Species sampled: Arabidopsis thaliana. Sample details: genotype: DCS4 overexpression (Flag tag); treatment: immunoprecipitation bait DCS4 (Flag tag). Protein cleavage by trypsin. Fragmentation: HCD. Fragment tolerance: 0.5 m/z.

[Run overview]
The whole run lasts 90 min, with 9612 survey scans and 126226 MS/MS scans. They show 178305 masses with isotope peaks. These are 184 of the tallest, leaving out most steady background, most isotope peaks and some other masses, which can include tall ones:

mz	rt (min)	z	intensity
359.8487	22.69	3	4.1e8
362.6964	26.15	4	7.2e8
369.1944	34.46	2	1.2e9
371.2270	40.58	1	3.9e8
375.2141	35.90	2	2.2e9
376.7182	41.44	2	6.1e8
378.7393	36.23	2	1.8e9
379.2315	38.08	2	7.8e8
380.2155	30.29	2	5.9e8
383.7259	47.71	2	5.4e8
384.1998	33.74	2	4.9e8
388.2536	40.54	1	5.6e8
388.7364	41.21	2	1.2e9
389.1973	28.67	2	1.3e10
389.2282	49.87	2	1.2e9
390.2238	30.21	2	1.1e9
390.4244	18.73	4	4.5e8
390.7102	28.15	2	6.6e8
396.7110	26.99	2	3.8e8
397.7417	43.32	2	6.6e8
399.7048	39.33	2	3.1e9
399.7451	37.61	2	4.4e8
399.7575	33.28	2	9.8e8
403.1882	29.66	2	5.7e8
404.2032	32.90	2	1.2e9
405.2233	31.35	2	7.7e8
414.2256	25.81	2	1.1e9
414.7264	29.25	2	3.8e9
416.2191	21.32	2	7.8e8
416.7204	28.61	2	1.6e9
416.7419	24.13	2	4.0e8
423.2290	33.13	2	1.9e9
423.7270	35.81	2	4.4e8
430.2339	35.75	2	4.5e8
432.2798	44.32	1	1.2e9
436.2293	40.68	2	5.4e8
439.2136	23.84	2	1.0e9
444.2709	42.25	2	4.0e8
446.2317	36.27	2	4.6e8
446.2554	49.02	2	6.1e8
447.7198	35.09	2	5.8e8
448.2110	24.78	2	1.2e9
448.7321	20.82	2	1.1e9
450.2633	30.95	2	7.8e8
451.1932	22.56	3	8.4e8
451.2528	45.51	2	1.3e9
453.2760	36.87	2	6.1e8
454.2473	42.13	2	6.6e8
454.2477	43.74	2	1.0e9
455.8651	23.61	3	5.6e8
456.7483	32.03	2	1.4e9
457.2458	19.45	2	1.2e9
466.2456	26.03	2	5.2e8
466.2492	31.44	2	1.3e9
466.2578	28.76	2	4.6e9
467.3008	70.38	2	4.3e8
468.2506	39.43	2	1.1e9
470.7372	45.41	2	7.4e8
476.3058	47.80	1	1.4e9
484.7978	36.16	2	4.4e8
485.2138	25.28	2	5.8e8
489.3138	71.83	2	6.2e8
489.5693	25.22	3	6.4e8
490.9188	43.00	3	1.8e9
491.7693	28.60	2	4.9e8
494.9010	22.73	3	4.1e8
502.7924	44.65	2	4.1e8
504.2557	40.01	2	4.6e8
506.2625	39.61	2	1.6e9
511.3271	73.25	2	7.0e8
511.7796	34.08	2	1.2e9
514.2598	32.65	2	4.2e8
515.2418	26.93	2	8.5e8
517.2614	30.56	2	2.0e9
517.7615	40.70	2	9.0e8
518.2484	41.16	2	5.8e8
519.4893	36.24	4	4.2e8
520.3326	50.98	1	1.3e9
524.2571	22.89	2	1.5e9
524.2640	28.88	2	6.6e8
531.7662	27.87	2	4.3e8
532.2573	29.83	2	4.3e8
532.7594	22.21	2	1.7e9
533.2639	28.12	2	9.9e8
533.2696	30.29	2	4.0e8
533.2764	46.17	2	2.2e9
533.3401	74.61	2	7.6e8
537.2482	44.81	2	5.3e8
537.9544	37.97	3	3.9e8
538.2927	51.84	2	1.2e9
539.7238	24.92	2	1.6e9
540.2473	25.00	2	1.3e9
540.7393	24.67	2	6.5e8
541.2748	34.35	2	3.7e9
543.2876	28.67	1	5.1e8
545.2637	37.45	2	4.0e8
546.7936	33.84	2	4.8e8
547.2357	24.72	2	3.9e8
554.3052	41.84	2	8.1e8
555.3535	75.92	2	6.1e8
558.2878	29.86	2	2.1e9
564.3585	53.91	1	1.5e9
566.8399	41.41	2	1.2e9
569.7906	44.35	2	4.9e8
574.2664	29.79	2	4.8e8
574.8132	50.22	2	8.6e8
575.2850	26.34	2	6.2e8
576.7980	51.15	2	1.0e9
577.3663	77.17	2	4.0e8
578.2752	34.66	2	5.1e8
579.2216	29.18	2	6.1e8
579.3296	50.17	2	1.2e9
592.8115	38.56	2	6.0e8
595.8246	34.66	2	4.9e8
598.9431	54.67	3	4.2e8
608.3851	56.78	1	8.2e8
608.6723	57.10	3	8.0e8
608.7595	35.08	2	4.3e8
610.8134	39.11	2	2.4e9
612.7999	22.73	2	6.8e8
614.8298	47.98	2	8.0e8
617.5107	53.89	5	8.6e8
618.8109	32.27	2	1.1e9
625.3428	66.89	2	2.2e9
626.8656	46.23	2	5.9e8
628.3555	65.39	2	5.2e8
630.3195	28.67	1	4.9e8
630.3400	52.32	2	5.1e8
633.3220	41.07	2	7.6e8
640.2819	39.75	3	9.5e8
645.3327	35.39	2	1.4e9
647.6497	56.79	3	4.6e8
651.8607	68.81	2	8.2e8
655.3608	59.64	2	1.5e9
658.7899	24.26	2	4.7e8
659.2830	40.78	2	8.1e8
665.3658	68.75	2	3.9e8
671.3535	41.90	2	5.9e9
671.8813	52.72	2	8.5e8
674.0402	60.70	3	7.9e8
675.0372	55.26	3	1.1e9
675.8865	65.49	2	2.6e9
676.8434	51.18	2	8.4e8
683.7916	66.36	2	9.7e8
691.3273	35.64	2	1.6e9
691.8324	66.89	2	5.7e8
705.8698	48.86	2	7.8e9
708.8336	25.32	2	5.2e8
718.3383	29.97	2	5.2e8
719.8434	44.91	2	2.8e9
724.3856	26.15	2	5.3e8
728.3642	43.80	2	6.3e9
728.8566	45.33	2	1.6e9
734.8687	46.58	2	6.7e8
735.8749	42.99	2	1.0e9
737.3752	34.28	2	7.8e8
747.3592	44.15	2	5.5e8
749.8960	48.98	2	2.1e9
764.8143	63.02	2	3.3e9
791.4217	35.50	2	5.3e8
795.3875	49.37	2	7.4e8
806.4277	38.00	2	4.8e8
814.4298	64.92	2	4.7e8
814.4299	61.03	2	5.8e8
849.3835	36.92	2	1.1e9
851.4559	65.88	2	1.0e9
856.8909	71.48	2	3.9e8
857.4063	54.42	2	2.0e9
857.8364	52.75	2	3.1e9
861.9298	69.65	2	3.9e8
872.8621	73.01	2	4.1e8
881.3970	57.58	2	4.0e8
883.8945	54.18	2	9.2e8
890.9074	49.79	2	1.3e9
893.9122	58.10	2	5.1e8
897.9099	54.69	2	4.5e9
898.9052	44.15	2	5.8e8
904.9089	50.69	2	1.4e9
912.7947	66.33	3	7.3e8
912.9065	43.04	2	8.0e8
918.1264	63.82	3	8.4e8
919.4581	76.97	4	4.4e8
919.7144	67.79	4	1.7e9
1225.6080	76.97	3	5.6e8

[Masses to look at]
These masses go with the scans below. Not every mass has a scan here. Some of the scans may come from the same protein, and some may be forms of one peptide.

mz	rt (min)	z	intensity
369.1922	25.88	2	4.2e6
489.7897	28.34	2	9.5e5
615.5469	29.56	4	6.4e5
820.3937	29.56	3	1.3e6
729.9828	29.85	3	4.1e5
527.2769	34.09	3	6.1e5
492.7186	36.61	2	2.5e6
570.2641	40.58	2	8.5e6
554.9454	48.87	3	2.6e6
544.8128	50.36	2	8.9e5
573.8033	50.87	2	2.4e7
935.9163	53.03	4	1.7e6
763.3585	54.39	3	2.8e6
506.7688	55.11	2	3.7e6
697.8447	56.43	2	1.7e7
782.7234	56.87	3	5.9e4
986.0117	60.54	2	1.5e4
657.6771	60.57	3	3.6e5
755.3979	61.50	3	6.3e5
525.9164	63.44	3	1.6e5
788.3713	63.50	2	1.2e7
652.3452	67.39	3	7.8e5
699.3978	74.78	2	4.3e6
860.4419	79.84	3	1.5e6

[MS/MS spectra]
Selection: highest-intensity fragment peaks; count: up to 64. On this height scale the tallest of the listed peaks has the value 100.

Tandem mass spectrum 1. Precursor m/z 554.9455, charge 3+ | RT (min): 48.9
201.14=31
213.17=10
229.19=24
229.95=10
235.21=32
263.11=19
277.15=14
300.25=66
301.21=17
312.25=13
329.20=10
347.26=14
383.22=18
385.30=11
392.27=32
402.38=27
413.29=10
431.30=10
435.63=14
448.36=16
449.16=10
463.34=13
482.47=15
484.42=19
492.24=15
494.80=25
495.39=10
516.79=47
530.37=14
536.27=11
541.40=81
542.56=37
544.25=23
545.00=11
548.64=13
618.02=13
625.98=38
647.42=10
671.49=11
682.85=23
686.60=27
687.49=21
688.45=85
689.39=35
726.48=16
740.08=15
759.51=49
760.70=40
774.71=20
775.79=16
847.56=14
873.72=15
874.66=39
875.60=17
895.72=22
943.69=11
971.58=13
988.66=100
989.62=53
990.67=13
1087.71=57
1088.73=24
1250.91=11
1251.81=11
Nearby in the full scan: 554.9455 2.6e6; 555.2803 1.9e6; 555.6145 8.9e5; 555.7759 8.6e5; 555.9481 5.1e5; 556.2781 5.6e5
Ion assignments: 312.25 (y2 +HR) | 383.22 (y3 +A) | 484.42 (y4 +T) | 541.40 (y5 +G) | 688.45 (y6 +F) | 759.51 (y7 +A) | 874.66 (y8 +D) | 988.66 (y9 +N) | 494.80 (y9++) | 1087.71 (y10 +V) | 544.25 (y10++) | 625.98 (y11++ +Y) | 740.08 (y13++ +DL) | 300.25 (b3 +LAD) | 413.29 (b4 +L) | 971.58 (y9-NH3) | 542.56 (y5 isotope) | 689.39 (y6 isotope) | 875.60 (y8 isotope) | 989.62 (y9 isotope) | 1088.73 (y10 isotope)
Interpretation: LADLYVNDAFGTAHR
Chance of being right: 99%

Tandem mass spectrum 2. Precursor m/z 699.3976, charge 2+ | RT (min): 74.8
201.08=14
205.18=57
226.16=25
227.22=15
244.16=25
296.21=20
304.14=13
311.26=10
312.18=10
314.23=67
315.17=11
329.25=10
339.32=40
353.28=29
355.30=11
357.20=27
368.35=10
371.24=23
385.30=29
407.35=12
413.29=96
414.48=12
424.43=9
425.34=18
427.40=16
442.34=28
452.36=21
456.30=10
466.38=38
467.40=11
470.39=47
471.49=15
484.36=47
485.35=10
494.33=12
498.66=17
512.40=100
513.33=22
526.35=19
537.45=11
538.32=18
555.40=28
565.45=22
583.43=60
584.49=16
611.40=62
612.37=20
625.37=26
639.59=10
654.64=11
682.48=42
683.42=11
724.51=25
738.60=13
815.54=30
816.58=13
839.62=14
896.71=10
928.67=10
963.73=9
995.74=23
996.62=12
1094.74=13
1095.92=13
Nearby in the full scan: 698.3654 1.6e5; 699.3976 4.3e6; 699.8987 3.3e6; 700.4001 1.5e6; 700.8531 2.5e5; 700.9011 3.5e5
Ion assignments: 205.18 (y2 +AD) | 304.14 (y3 +V) | 815.54 (y8) | 928.67 (y9 +L) | 244.16 (b3 +GVS) | 357.20 (b4 +L) | 470.39 (b5 +L) | 583.43 (b6 +L) | 896.71 (b9 +PTD) | 995.74 (b10 +V) | 1094.74 (b11 +V) | 385.30 (y4-H2O) | 484.36 (y5-H2O) | 226.16 (b3-H2O) | 339.32 (b4-H2O) | 452.36 (b5-H2O) | 565.45 (b6-H2O) | 329.25 (a4) | 442.34 (a5) | 555.40 (a6) | 471.49 (b5 isotope) | 485.35 (y5-H2O isotope) | 584.49 (b6 isotope) | 816.58 (y8 isotope) | 996.62 (b10 isotope)
Interpretation: GVSLLLPTDVVVAD
Chance of being right: 99%

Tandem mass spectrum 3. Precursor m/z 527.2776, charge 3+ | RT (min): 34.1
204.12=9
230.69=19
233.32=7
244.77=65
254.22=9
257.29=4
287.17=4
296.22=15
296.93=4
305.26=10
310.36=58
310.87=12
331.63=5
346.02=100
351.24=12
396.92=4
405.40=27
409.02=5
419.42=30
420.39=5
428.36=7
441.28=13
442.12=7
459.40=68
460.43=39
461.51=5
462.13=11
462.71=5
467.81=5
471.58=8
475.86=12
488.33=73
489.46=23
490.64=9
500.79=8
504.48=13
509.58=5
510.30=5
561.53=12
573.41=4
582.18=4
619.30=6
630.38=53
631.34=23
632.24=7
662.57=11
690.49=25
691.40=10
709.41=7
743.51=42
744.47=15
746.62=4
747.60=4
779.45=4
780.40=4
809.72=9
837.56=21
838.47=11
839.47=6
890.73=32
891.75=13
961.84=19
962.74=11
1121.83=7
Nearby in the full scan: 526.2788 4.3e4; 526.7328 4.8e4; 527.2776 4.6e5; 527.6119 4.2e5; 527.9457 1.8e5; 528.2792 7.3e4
Ion assignments: 204.12 (y2 +GK) | 305.26 (y3 +T) | 459.40 (y5 +PG) | 573.41 (y6 +N) | 630.38 (y7 +G) | 743.51 (y8 +L) | 890.73 (y9 +F) | 961.84 (y10 +A) | 254.22 (b2 +RP) | 351.24 (b3 +P) | 488.33 (b4 +H) | 244.77 (b4++) | 619.30 (b5 +M) | 310.36 (b5++) | 690.49 (b6 +A) | 346.02 (b6++) | 837.56 (b7 +F) | 419.42 (b7++) | 475.86 (b8++ +L) | 504.48 (b9++ +G) | 1121.83 (b10 +N) | 561.53 (b10++) | 441.28 (y5-H2O) | 662.57 (a6) | 489.46 (b4 isotope) | 631.34 (y7 isotope) | 691.40 (b6 isotope) | 744.47 (y8 isotope) | 838.47 (b7 isotope) | 891.75 (y9 isotope) | 962.74 (y10 isotope)
Interpretation: RPPHMAFLGNPGTGK
Chance of being right: 99%

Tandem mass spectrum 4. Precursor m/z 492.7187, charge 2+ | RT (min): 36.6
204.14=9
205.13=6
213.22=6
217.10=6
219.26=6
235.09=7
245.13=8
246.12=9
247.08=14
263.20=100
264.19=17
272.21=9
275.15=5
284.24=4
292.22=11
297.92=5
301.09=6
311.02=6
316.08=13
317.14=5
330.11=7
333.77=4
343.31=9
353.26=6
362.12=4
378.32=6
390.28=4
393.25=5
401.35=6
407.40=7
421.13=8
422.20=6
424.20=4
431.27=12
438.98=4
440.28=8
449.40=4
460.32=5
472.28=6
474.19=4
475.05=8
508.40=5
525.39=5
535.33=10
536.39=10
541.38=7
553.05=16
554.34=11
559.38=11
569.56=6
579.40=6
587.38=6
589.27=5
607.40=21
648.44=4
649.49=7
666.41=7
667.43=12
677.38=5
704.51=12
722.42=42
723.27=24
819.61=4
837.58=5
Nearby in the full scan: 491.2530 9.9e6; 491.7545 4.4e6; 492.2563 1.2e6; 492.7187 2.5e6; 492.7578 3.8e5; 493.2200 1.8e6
Ion assignments: 263.20 (y2 +PF) | 378.32 (y3 +D) | 292.22 (b2 +YK) | 407.40 (b3 +D) | 536.39 (b4 +E) | 607.40 (b5 +A) | 722.42 (b6 +D) | 245.13 (y2-H2O) | 431.27 (y4-H2O) | 275.15 (b2-NH3) | 390.28 (b3-NH3) | 589.27 (b5-H2O) | 579.40 (a5) | 723.27 (b6 isotope)
Interpretation: YKDEADPF
Chance of being right: 99%

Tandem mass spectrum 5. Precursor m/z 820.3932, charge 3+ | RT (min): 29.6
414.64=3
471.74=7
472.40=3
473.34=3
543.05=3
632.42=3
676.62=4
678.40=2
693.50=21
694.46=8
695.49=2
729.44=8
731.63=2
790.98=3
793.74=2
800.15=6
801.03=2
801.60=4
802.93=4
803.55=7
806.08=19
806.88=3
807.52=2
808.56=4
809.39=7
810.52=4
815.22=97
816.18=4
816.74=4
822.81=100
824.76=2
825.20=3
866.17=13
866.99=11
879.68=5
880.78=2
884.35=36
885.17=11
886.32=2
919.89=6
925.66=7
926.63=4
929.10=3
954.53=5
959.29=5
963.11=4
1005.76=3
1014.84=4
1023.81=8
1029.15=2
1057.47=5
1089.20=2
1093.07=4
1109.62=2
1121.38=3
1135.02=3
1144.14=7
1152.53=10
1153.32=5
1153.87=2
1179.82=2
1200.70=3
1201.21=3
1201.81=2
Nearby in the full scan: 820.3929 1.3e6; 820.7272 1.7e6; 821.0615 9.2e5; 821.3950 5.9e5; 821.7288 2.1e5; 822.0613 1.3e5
Ion assignments: 693.50 (y7) | 808.56 (y8 +D) | 866.17 (y17++) | 729.44 (b6) | 884.35 (b16++) | 1152.53 (y22++ or b10) | 694.46 (y7 isotope)
Interpretation: RQEEGEGRPLQATQADASMGATR
Chance of being right: 99%

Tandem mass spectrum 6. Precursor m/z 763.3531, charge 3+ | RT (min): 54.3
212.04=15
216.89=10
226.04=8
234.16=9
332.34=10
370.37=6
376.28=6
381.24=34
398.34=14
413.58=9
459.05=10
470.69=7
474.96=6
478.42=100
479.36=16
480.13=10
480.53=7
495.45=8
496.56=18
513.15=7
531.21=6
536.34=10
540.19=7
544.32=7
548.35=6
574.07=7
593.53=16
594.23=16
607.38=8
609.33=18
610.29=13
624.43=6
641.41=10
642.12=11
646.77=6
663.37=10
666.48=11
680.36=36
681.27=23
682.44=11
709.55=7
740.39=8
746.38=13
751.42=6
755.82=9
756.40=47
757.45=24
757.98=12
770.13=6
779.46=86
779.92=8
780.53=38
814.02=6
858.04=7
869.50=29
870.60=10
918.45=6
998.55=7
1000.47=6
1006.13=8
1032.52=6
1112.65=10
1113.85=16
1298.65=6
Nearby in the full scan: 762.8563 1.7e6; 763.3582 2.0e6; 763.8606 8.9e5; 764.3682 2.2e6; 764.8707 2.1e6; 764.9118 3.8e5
Ion assignments: 234.16 (y2 +SK) | 478.42 (y4 +PF) | 756.40 (y6 +YD) | 869.50 (y7 +I) | 998.55 (y8 +E) | 1112.65 (y9 +N) | 1298.65 (y11 +GE) | 755.82 (y13++ +PN) | 609.33 (b5) | 680.36 (b6 +A) | 779.46 (b7 +V) | 746.38 (y13-H2O++) | 663.37 (b6-NH3) | 751.42 (a7) | 381.24 (y3 or b3) | 479.36 (y4 isotope) | 757.45 (y6 isotope) | 870.60 (y7 isotope)
Interpretation: NEHDLAVPNGENEIYDPFSK
Chance of being right: 99%

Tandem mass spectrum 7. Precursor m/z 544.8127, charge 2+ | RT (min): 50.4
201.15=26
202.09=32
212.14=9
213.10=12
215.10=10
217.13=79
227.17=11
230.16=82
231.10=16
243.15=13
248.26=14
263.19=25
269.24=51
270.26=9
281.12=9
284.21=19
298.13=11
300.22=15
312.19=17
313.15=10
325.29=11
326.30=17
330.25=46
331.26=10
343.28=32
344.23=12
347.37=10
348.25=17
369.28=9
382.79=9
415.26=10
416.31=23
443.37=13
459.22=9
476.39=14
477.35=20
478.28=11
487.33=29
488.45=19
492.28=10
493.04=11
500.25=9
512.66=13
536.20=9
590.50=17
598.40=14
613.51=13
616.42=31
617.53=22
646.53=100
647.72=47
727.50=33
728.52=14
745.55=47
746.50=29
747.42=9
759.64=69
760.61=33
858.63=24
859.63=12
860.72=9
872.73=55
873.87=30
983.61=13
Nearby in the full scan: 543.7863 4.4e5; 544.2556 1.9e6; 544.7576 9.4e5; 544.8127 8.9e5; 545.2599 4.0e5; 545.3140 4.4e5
Ion assignments: 248.26 (y2 +TK) | 347.37 (y3 +V) | 476.39 (y4 +E) | 646.53 (y6 +GI) | 759.64 (y7 +L) | 872.73 (y8 +L) | 217.13 (b2 +SE) | 330.25 (b3 +L) | 443.37 (b4 +L) | 613.51 (b6 +GI) | 312.19 (b3-H2O) | 536.20 (precursor-H2O++) | 647.72 (y6 isotope) | 760.61 (y7 isotope) | 873.87 (y8 isotope)
Interpretation: SELLGIEVTK
Chance of being right: 99%

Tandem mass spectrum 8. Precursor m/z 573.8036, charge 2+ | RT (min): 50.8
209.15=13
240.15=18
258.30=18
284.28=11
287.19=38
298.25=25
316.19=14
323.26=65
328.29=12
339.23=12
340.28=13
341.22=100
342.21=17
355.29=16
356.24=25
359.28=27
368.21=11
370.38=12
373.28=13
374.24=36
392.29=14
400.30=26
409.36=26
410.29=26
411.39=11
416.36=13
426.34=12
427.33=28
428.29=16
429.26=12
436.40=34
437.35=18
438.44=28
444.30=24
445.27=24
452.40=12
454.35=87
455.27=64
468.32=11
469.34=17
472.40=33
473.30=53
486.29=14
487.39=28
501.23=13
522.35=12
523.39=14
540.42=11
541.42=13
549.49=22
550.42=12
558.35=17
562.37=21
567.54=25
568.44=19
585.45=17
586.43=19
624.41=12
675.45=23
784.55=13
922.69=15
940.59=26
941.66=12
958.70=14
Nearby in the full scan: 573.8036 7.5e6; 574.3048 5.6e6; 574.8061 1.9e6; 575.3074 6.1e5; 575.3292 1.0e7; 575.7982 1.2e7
Ion assignments: 562.37 (y7) | 675.45 (y8 +I) | 258.30 (b3 +GVT) | 359.28 (b4 +T) | 472.40 (b5 +I) | 585.45 (b6 +I) | 958.70 (b11) | 373.28 (y4-H2O) | 240.15 (b3-H2O) | 341.22 (b4-H2O) | 454.35 (b5-H2O) | 567.54 (b6-H2O) | 624.41 (b7-H2O) | 940.59 (b11-H2O) | 444.30 (a5) | 941.66 (b11-H2O isotope)
Interpretation: GVTTIIGGGDSVA
Chance of being right: 60%
Next best: none of these (40%)

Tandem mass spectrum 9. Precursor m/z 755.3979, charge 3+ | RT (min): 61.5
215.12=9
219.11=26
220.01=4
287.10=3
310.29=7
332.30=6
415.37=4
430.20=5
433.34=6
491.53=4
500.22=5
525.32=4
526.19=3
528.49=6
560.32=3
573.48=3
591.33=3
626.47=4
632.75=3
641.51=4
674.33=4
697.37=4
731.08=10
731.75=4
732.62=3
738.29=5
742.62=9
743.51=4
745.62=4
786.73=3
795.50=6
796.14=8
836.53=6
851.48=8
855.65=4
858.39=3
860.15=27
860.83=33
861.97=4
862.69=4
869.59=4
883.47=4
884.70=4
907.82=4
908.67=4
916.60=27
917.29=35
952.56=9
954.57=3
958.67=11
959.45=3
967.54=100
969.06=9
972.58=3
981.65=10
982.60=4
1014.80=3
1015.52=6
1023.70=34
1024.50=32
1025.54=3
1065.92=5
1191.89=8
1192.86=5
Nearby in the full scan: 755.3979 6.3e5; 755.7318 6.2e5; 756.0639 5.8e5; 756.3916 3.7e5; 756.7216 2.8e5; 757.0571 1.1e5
Ion assignments: 310.29 (y2 +YK) | 525.32 (y4 +NT) | 626.47 (y5 +T) | 981.65 (y8 +PEE) | 1191.89 (y10 +PL) | 731.08 (y12++ +LR) | 795.50 (y13++ +E) | 860.15 (y14++ +E) | 916.60 (y15++ +L) | 1023.70 (y17++ +LT) | 219.11 (b2 +AF) | 332.30 (b3 +L) | 433.34 (b4 +T) | 415.37 (b4-H2O) | 969.06 (b17-H2O++) | 982.60 (y8 isotope) | 1192.86 (y10 isotope)
Interpretation: AFLTLEELRPLPEETNTYK
Chance of being right: 99%

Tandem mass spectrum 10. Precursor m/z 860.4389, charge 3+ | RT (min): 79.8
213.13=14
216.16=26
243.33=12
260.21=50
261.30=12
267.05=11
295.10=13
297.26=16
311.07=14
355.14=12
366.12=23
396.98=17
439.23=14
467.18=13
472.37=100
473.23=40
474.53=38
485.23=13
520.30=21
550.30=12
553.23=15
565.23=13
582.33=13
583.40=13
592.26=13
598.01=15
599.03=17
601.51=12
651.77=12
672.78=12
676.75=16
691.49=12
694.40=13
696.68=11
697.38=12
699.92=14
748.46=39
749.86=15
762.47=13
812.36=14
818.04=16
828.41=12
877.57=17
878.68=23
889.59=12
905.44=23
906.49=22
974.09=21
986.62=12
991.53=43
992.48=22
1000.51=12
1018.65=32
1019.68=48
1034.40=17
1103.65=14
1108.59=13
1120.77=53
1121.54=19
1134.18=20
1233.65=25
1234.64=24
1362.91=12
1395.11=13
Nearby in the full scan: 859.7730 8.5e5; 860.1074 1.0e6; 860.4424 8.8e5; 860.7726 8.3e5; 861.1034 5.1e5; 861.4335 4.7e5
Ion assignments: 260.21 (y2 +LK) | 472.37 (y4 +PD) | 601.51 (y5 +E) | 748.46 (y6 +F) | 877.57 (y7 +E) | 439.23 (y7++) | 991.53 (y8 +N) | 1120.77 (y9 +E) | 1233.65 (y10 +I) | 295.10 (b2 +FF) | 366.12 (b3 +A) | 905.44 (b9) | 1018.65 (b10 +I) | 243.33 (y2-NH3) | 583.40 (y5-H2O) | 1000.51 (b10-H2O or y18++) | 473.23 (y4 isotope) | 992.48 (y8 isotope)
Interpretation: FFASQGGPIILSQIENEFEPDLK
Chance of being right: 99%

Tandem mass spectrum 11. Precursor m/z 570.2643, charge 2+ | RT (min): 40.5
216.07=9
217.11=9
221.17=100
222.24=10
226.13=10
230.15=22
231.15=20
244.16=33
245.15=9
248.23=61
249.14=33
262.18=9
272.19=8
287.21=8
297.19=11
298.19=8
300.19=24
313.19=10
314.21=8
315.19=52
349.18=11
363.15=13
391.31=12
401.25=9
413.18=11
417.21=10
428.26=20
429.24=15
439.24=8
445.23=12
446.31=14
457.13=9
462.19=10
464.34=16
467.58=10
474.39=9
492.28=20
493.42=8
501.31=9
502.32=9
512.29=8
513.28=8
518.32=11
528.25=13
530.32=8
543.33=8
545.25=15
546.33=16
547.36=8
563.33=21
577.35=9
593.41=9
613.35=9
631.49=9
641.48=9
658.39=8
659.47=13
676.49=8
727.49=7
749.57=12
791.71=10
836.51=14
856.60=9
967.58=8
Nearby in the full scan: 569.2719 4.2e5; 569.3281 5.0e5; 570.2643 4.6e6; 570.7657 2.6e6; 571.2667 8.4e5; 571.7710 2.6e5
Ion assignments: 248.23 (y2 +TQ) | 349.18 (y3 +T) | 464.34 (y4 +D) | 577.35 (y5 +L) | 363.15 (b3 +TFN) | 492.28 (b4 +E) | 563.33 (b5 +A) | 676.49 (b6 +L) | 230.15 (y2-H2O) | 545.25 (b5-H2O) | 546.33 (b5-NH3) | 658.39 (b6-H2O) | 221.17 (a2) | 493.42 (b4 isotope)
Interpretation: TFNEALDTTQ
Chance of being right: 99%

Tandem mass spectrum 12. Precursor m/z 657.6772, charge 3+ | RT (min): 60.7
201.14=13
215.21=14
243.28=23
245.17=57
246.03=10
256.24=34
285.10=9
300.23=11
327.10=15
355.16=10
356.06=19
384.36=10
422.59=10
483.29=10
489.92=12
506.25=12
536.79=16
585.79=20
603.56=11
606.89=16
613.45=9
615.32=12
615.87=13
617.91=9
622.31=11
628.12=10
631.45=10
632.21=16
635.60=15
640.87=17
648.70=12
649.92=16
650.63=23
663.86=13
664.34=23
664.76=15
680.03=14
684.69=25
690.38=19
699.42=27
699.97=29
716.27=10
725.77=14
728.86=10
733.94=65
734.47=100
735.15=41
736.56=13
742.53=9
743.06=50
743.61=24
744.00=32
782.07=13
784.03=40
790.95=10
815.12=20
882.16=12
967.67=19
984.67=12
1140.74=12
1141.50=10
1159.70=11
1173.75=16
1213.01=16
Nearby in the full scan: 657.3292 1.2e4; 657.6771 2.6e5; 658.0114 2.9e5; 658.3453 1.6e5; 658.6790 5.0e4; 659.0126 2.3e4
Ion assignments: 245.17 (y2 +LL) | 628.12 (y13++) | 256.24 (b3 +VGV) | 327.10 (b4 +A) | 384.36 (b5 +G) | 483.29 (b6 +V) | 967.67 (b10) | 606.89 (b13++ +STG) | 635.60 (b14++ +G) | 663.86 (b15++ +G) | 743.06 (b17++ +AS) | 733.94 (b17-H2O++) | 699.42 (b16++ or b8-H2O)
Interpretation: VGVAGVM[Oxidation]SHISTGGGASLELL
Chance of being right: 99%

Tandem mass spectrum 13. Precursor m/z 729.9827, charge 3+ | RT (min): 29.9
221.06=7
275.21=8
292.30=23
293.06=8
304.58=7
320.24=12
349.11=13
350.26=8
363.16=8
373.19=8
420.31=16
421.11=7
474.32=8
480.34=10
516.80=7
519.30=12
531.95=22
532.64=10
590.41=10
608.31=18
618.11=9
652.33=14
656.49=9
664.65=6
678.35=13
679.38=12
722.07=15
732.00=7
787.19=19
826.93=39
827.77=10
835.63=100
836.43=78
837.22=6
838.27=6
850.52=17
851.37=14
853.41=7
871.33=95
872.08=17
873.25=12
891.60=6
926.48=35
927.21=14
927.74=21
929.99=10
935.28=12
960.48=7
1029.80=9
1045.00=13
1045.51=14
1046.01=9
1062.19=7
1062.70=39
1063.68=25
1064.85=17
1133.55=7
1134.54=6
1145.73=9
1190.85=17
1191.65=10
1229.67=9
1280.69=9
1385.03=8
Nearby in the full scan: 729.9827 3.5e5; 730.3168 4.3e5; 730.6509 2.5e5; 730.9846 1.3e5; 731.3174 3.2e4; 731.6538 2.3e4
Ion assignments: 850.52 (y8) | 1062.70 (y10 +PD) | 531.95 (y10++) | 1133.55 (y11 +A) | 1190.85 (y12 +G) | 664.65 (y13++ +H) | 787.19 (y16++ +MGG) | 835.63 (y17++ +P) | 871.33 (y18++ +A) | 935.28 (y19++ +Q) | 678.35 (y20+++ +Y) | 1045.00 (y21++ +G) | 320.24 (b3 +VGY) | 292.30 (a3) | 1063.68 (y10 isotope) | 1191.65 (y12 isotope)
Interpretation: VGYQAPMGGHGAPDSGSNDQDK
Chance of being right: 99%

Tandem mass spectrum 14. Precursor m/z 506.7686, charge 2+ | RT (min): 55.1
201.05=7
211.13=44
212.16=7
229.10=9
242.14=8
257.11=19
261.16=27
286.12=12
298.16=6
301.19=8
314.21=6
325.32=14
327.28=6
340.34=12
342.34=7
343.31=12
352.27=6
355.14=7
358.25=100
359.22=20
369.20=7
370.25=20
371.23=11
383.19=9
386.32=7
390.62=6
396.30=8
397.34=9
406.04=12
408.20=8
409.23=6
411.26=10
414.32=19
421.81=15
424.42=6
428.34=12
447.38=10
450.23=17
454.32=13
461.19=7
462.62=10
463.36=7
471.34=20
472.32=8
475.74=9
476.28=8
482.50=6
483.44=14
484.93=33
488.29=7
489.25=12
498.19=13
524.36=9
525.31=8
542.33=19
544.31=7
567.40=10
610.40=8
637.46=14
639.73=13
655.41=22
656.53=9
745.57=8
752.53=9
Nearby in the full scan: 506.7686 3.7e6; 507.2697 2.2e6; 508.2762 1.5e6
Ion assignments: 261.16 (y2 +LE) | 358.25 (y3 +P) | 471.34 (y4 +I) | 286.12 (b3 +GDL) | 343.31 (b4 +G) | 414.32 (b5 +A) | 542.33 (b6 +Q) | 655.41 (b7 +I) | 752.53 (b8 +P) | 396.30 (b5-H2O) | 524.36 (b6-H2O) | 637.46 (b7-H2O) | 386.32 (a5) | 359.22 (y3 isotope) | 472.32 (y4 isotope) | 656.53 (b7 isotope)
Interpretation: GDLGAQIPLE
Chance of being right: 99%

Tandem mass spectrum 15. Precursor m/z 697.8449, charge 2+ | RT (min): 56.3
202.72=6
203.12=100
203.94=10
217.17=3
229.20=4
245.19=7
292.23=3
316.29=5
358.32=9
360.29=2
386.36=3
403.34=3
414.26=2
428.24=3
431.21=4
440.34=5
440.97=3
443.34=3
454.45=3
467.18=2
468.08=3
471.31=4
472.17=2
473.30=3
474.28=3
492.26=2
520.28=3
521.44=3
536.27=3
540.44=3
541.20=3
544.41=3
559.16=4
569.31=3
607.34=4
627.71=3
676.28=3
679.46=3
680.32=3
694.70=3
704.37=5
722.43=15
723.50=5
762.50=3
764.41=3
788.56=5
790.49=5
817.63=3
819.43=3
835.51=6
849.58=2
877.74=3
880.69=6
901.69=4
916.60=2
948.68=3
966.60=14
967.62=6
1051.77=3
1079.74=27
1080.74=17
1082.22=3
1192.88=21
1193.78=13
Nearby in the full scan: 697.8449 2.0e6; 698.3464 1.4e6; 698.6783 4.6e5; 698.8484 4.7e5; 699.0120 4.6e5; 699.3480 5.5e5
Compared with scan 4, this peptide measures about 410.25 Da heavier. Recurring here: that scan's b2, b4, b5 and b6. Shifted by that mass: that scan's y3 to 788.56 (y7 here).
Ion assignments: 203.12 (y2 +PS) | 316.29 (y3 +I) | 788.56 (y7) | 292.23 (b2 +YK) | 536.27 (b4 +DE) | 607.34 (b5 +A) | 722.43 (b6 +D) | 819.43 (b7 +P) | 966.60 (b8 +F) | 1079.74 (b9 +L) | 1192.88 (b10 +I) | 704.37 (b6-H2O) | 723.50 (b6 isotope) | 967.62 (b8 isotope) | 1080.74 (b9 isotope) | 1193.78 (b10 isotope)
Interpretation: YKDEADPFLIPS
Chance of being right: 99%

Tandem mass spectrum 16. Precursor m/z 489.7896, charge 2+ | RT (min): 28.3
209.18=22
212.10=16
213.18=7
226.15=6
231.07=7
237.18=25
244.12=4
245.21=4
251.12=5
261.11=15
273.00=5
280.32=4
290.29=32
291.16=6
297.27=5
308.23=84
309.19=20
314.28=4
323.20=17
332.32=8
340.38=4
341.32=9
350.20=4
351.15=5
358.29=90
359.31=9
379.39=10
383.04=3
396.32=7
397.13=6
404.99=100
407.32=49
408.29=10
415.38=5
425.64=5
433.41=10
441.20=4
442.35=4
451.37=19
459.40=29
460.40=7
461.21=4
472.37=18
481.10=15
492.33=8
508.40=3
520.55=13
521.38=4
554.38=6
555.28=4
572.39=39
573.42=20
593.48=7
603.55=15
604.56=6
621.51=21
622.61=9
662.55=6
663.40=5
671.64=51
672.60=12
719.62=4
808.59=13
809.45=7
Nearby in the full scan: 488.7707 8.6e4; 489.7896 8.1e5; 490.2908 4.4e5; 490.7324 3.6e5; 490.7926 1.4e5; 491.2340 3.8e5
Ion assignments: 261.11 (y2 +NK) | 358.29 (y3 +P) | 459.40 (y4 +T) | 572.39 (y5 +I) | 671.64 (y6 +V) | 808.59 (y7 +H) | 404.99 (y7++) | 308.23 (b3 +GIH) | 407.32 (b4 +V) | 520.55 (b5 +I) | 621.51 (b6 +T) | 340.38 (y3-H2O) | 341.32 (y3-NH3) | 442.35 (y4-NH3) | 554.38 (y5-H2O) | 290.29 (b3-H2O) | 603.55 (b6-H2O) | 280.32 (a3) | 593.48 (a6) | 481.10 (precursor-H2O++) | 359.31 (y3 isotope) | 408.29 (b4 isotope) | 460.40 (y4 isotope) | 521.38 (b5 isotope) | 604.56 (b6-H2O isotope) | 622.61 (b6 isotope) | 672.60 (y6 isotope) | 809.45 (y7 isotope)
Interpretation: GIHVITPNK
Chance of being right: 99%

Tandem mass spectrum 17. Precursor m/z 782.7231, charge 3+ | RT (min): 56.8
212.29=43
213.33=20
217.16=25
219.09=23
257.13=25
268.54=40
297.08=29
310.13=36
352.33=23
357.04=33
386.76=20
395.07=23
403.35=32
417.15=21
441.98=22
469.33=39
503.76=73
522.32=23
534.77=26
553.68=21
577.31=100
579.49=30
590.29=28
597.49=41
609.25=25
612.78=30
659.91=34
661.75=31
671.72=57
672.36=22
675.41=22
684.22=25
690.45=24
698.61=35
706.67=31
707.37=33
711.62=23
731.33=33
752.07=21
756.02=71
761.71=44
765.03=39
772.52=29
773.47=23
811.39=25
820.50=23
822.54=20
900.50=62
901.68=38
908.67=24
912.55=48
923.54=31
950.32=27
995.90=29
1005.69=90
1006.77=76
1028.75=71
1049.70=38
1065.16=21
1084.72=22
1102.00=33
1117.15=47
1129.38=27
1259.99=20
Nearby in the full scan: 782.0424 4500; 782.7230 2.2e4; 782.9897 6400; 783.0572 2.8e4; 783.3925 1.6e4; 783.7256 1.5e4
Ion assignments: 310.13 (y2 +YK) | 577.31 (y5 +PIG) | 690.45 (y6 +I) | 761.71 (y7 +A) | 908.67 (y8 +F) | 1005.69 (y9 +P) | 609.25 (y11++ +PD) | 659.91 (y12++ +T) | 772.52 (b6) | 386.76 (b6++) | 900.50 (b7 +Q) | 1028.75 (b8 +Q) | 671.72 (b11++ +TPD) | 901.68 (b7 isotope)
Interpretation: RVEEEEQQTPDPFAIPIGYK
Chance of being right: 99%

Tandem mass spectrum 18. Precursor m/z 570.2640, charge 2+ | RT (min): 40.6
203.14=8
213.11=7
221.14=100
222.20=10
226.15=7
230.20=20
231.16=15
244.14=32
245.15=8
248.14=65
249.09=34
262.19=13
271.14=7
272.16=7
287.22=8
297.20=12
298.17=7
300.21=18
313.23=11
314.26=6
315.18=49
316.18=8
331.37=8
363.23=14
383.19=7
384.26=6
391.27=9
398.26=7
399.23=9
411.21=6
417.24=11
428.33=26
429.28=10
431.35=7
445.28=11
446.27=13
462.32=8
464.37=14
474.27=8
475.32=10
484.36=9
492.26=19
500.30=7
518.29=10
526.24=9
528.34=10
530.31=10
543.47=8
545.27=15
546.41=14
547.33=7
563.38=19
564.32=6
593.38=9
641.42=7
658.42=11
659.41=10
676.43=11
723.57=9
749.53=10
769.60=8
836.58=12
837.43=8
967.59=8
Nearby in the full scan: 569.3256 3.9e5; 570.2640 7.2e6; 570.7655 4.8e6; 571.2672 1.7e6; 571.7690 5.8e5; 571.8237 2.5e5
The same precursor as scan 11 and at about the same time. Shared peaks include that scan's b3, b4, b5, b6 and y2.
Ion assignments: 248.14 (y2 +TQ) | 363.23 (b3 +TFN) | 492.26 (b4 +E) | 563.38 (b5 +A) | 676.43 (b6 +L) | 230.20 (y2-H2O) | 446.27 (y4-H2O) | 474.27 (b4-H2O) | 475.32 (b4-NH3) | 545.27 (b5-H2O) | 658.42 (b6-H2O) | 221.14 (a2) | 464.37 (y4 or a4) | 564.32 (b5 isotope)
Interpretation: TFNEALDTTQ
Chance of being right: 99%

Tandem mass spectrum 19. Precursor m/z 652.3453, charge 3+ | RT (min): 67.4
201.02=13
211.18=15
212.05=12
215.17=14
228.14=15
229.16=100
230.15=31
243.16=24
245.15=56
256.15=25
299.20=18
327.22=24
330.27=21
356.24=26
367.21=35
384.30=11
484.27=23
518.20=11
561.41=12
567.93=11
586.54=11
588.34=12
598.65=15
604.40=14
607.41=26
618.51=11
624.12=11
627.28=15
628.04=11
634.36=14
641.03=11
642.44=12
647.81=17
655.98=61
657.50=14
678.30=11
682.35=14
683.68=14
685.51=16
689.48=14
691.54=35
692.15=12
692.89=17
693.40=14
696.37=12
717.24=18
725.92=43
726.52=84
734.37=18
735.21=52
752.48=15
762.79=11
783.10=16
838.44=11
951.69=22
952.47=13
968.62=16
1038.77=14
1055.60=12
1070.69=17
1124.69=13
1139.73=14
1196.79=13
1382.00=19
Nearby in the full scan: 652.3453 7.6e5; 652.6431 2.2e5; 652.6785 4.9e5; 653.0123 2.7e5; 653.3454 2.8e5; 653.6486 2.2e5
Compared with scan 12, this peptide measures about 16.00 Da lighter. Shared peaks include scan 12's b3, b4, b5 and y2. Moved by the same mass, divided by the ion's charge: that scan's b10 to 951.69, b15++ to 655.98, b17++ to 735.21.
Ion assignments: 245.15 (y2 +LL) | 256.15 (b3 +VGV) | 327.22 (b4 +A) | 384.30 (b5 +G) | 838.44 (b9) | 951.69 (b10 +I) | 1139.73 (b12 +ST) | 1196.79 (b13 +G) | 655.98 (b15++ +GG) | 691.54 (b16++ +A) | 735.21 (b17++ +S) | 561.41 (b12-H2O++) | 618.51 (b14-H2O++) | 682.35 (b16-H2O++) | 725.92 (b17-H2O++) | 228.14 (a3) | 356.24 (y3-H2O or a5) | 627.28 (b14++ or y6-H2O)
Interpretation: VGVAGVMSHISTGGGASLELL
Chance of being right: 99%

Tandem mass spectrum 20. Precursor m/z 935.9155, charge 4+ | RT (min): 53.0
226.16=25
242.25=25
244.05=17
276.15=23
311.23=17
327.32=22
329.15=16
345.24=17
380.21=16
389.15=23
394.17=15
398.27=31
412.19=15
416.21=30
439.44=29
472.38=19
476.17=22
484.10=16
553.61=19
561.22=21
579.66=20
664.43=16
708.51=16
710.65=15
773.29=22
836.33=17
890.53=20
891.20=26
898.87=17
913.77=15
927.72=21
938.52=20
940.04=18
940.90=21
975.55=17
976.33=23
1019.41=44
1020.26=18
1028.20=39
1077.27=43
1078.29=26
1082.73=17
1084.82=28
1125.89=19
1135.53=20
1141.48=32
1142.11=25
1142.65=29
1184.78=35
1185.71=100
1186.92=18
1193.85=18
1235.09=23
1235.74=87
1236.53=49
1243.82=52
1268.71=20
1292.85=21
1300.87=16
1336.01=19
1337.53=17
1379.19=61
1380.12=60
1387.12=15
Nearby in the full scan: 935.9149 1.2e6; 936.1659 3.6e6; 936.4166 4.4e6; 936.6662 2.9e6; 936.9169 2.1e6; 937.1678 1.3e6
Ion assignments: nothing assigned
Interpretation: no confident match

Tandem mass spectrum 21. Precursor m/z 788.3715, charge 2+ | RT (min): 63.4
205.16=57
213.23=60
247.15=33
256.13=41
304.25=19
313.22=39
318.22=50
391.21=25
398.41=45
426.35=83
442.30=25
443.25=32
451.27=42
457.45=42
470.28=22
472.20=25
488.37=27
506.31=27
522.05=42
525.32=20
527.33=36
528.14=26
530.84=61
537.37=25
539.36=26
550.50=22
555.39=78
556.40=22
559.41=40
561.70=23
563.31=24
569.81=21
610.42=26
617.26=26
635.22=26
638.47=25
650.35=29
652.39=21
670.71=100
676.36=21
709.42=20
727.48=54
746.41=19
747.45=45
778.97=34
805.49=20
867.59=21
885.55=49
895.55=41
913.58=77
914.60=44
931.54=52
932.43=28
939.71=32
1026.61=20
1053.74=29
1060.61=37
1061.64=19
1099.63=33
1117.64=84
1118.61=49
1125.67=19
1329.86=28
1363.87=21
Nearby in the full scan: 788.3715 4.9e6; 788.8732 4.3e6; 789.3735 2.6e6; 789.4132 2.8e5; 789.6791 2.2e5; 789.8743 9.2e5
Ion assignments: 247.15 (y2 +LD) | 304.25 (y3 +G) | 451.27 (y4 +M[Oxidation]) | 213.23 (b2 +IV) | 525.32 (b6) | 638.47 (b7 +I) | 1125.67 (b11) | 1329.86 (b13 +M[Oxidation]G) | 676.36 (y6-H2O) | 610.42 (a7)
Interpretation: IVPASGIEDGWM[Oxidation]GLD
Chance of being right: 85%
Next best: none of these (15%)

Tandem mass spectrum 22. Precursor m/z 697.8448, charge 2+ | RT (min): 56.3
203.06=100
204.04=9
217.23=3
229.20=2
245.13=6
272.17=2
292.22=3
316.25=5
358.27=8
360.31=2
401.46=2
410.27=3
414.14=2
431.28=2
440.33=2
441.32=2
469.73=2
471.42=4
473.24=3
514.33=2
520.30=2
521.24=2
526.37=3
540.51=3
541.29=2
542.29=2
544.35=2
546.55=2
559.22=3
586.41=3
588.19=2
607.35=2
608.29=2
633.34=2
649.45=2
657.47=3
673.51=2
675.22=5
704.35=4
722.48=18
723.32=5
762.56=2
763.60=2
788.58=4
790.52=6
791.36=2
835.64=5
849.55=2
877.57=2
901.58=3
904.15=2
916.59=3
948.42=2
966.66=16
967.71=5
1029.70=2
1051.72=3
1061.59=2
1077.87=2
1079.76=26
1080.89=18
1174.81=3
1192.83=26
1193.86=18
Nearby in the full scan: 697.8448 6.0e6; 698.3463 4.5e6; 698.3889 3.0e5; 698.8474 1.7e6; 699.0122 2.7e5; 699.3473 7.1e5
The same precursor as scan 15 and at about the same time. Recurring here: scan 15's b2, b6, b8, b9, b10, y2, y3 and y7.
Ion assignments: 203.06 (y2 +PS) | 316.25 (y3 +I) | 673.51 (y6 +PFL) | 788.58 (y7 +D) | 292.22 (b2 +YK) | 722.48 (b6) | 966.66 (b8 +PF) | 1079.76 (b9 +L) | 1192.83 (b10 +I) | 704.35 (b6-H2O) | 1174.81 (b10-H2O) | 1051.72 (a9) | 723.32 (b6 isotope) | 967.71 (b8 isotope) | 1080.89 (b9 isotope) | 1193.86 (b10 isotope)
Interpretation: YKDEADPFLIPS
Chance of being right: 99%

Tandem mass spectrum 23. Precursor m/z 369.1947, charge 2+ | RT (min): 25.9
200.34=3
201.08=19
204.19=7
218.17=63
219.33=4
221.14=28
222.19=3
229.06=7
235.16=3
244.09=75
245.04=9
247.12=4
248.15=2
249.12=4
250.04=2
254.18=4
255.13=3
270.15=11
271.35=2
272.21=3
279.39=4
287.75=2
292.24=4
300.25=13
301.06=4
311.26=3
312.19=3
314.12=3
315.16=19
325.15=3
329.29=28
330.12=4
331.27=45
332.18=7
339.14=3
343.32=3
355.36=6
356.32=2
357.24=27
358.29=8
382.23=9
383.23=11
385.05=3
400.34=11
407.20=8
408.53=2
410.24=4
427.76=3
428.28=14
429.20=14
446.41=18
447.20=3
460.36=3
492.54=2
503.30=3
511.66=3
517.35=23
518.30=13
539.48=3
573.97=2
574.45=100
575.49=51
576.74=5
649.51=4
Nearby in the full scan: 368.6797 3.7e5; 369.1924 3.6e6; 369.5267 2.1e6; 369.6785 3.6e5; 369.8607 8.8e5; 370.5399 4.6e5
Ion assignments: 218.17 (y2 +AK) | 331.27 (y3 +L) | 446.41 (y4 +D) | 517.35 (y5 +A) | 574.45 (y6 +G) | 221.14 (b2 +YG) | 292.24 (b3 +A) | 407.20 (b4 +D) | 201.08 (y2-NH3) | 428.28 (y4-H2O) | 575.49 (y6 isotope)
Interpretation: YGADLAK
Chance of being right: 98%

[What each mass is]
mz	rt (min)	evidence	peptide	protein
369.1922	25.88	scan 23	YGADLAK	ELM1
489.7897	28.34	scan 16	GIHVITPNK	AKHSDH2
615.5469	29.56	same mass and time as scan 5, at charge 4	RQEEGEGRPLQATQADASMGATR	FTSZ2-2
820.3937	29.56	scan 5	RQEEGEGRPLQATQADASMGATR	FTSZ2-2
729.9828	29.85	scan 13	VGYQAPMGGHGAPDSGSNDQDK	Putative RING zinc finger protein (Q9LSE3)
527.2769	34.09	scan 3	RPPHMAFLGNPGTGK	AAA-type ATPase family protein / ankyrin repeat family protein (Q9C5C7)
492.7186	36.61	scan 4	YKDEADPF	hypothetical protein (A0A384KM82)
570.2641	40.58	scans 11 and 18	TFNEALDTTQ	PGK1 (or a close relative)
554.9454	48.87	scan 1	LADLYVNDAFGTAHR	PGK1 (or a close relative)
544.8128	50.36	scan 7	SELLGIEVTK	PGK1
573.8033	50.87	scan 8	GVTTIIGGGDSVA (uncertain)	PGK1 (or a close relative), if the peptide is right
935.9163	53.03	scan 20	no label	-
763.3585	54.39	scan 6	NEHDLAVPNGENEIYDPFSK	Putative RING zinc finger protein (Q9LSE3)
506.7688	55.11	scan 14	GDLGAQIPLE	PKP1
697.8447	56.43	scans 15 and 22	YKDEADPFLIPS	hypothetical protein (A0A384KM82)
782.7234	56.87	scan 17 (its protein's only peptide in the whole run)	RVEEEEQQTPDPFAIPIGYK	F8K4.24 (rests on one peptide)
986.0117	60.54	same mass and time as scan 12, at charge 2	VGVAGVM[Oxidation]SHISTGGGASLELL	PGK1 (or a close relative)
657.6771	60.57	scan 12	VGVAGVM[Oxidation]SHISTGGGASLELL	PGK1 (or a close relative)
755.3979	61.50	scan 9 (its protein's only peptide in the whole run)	AFLTLEELRPLPEETNTYK	PFD1 (rests on one peptide)
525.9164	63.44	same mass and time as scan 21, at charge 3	IVPASGIEDGWM[Oxidation]GLD	PGK1
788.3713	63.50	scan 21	IVPASGIEDGWM[Oxidation]GLD	PGK1
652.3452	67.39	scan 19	VGVAGVMSHISTGGGASLELL	PGK1 (or a close relative)
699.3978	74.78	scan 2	GVSLLLPTDVVVAD	PGK1
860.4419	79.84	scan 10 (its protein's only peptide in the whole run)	FFASQGGPIILSQIENEFEPDLK	BGAL5 (rests on one peptide)

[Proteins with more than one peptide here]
- Scans 1, 2, 7, 11, 12, 18, 19 and 21: 6 peptides of Phosphoglycerate kinase 1, chloroplastic (PGK1, Q9LD57). These scans cover residues 160-169, 216-230, 337-350, 360-374, 382-391 and 442-462 of its 481 residues. 3 of the peptides could also come from a close relative. Scan 8 may belong here too.
- Scans 4, 15 and 22: 2 peptides of hypothetical protein (At3g04470, A0A384KM82). These scans cover residues 582-593 of its 640 residues.
- Scans 6 and 13: 2 peptides of Putative RING zinc finger protein (At3g26730, Q9LSE3). These scans cover residues 335-354 and 437-458 of its 772 residues.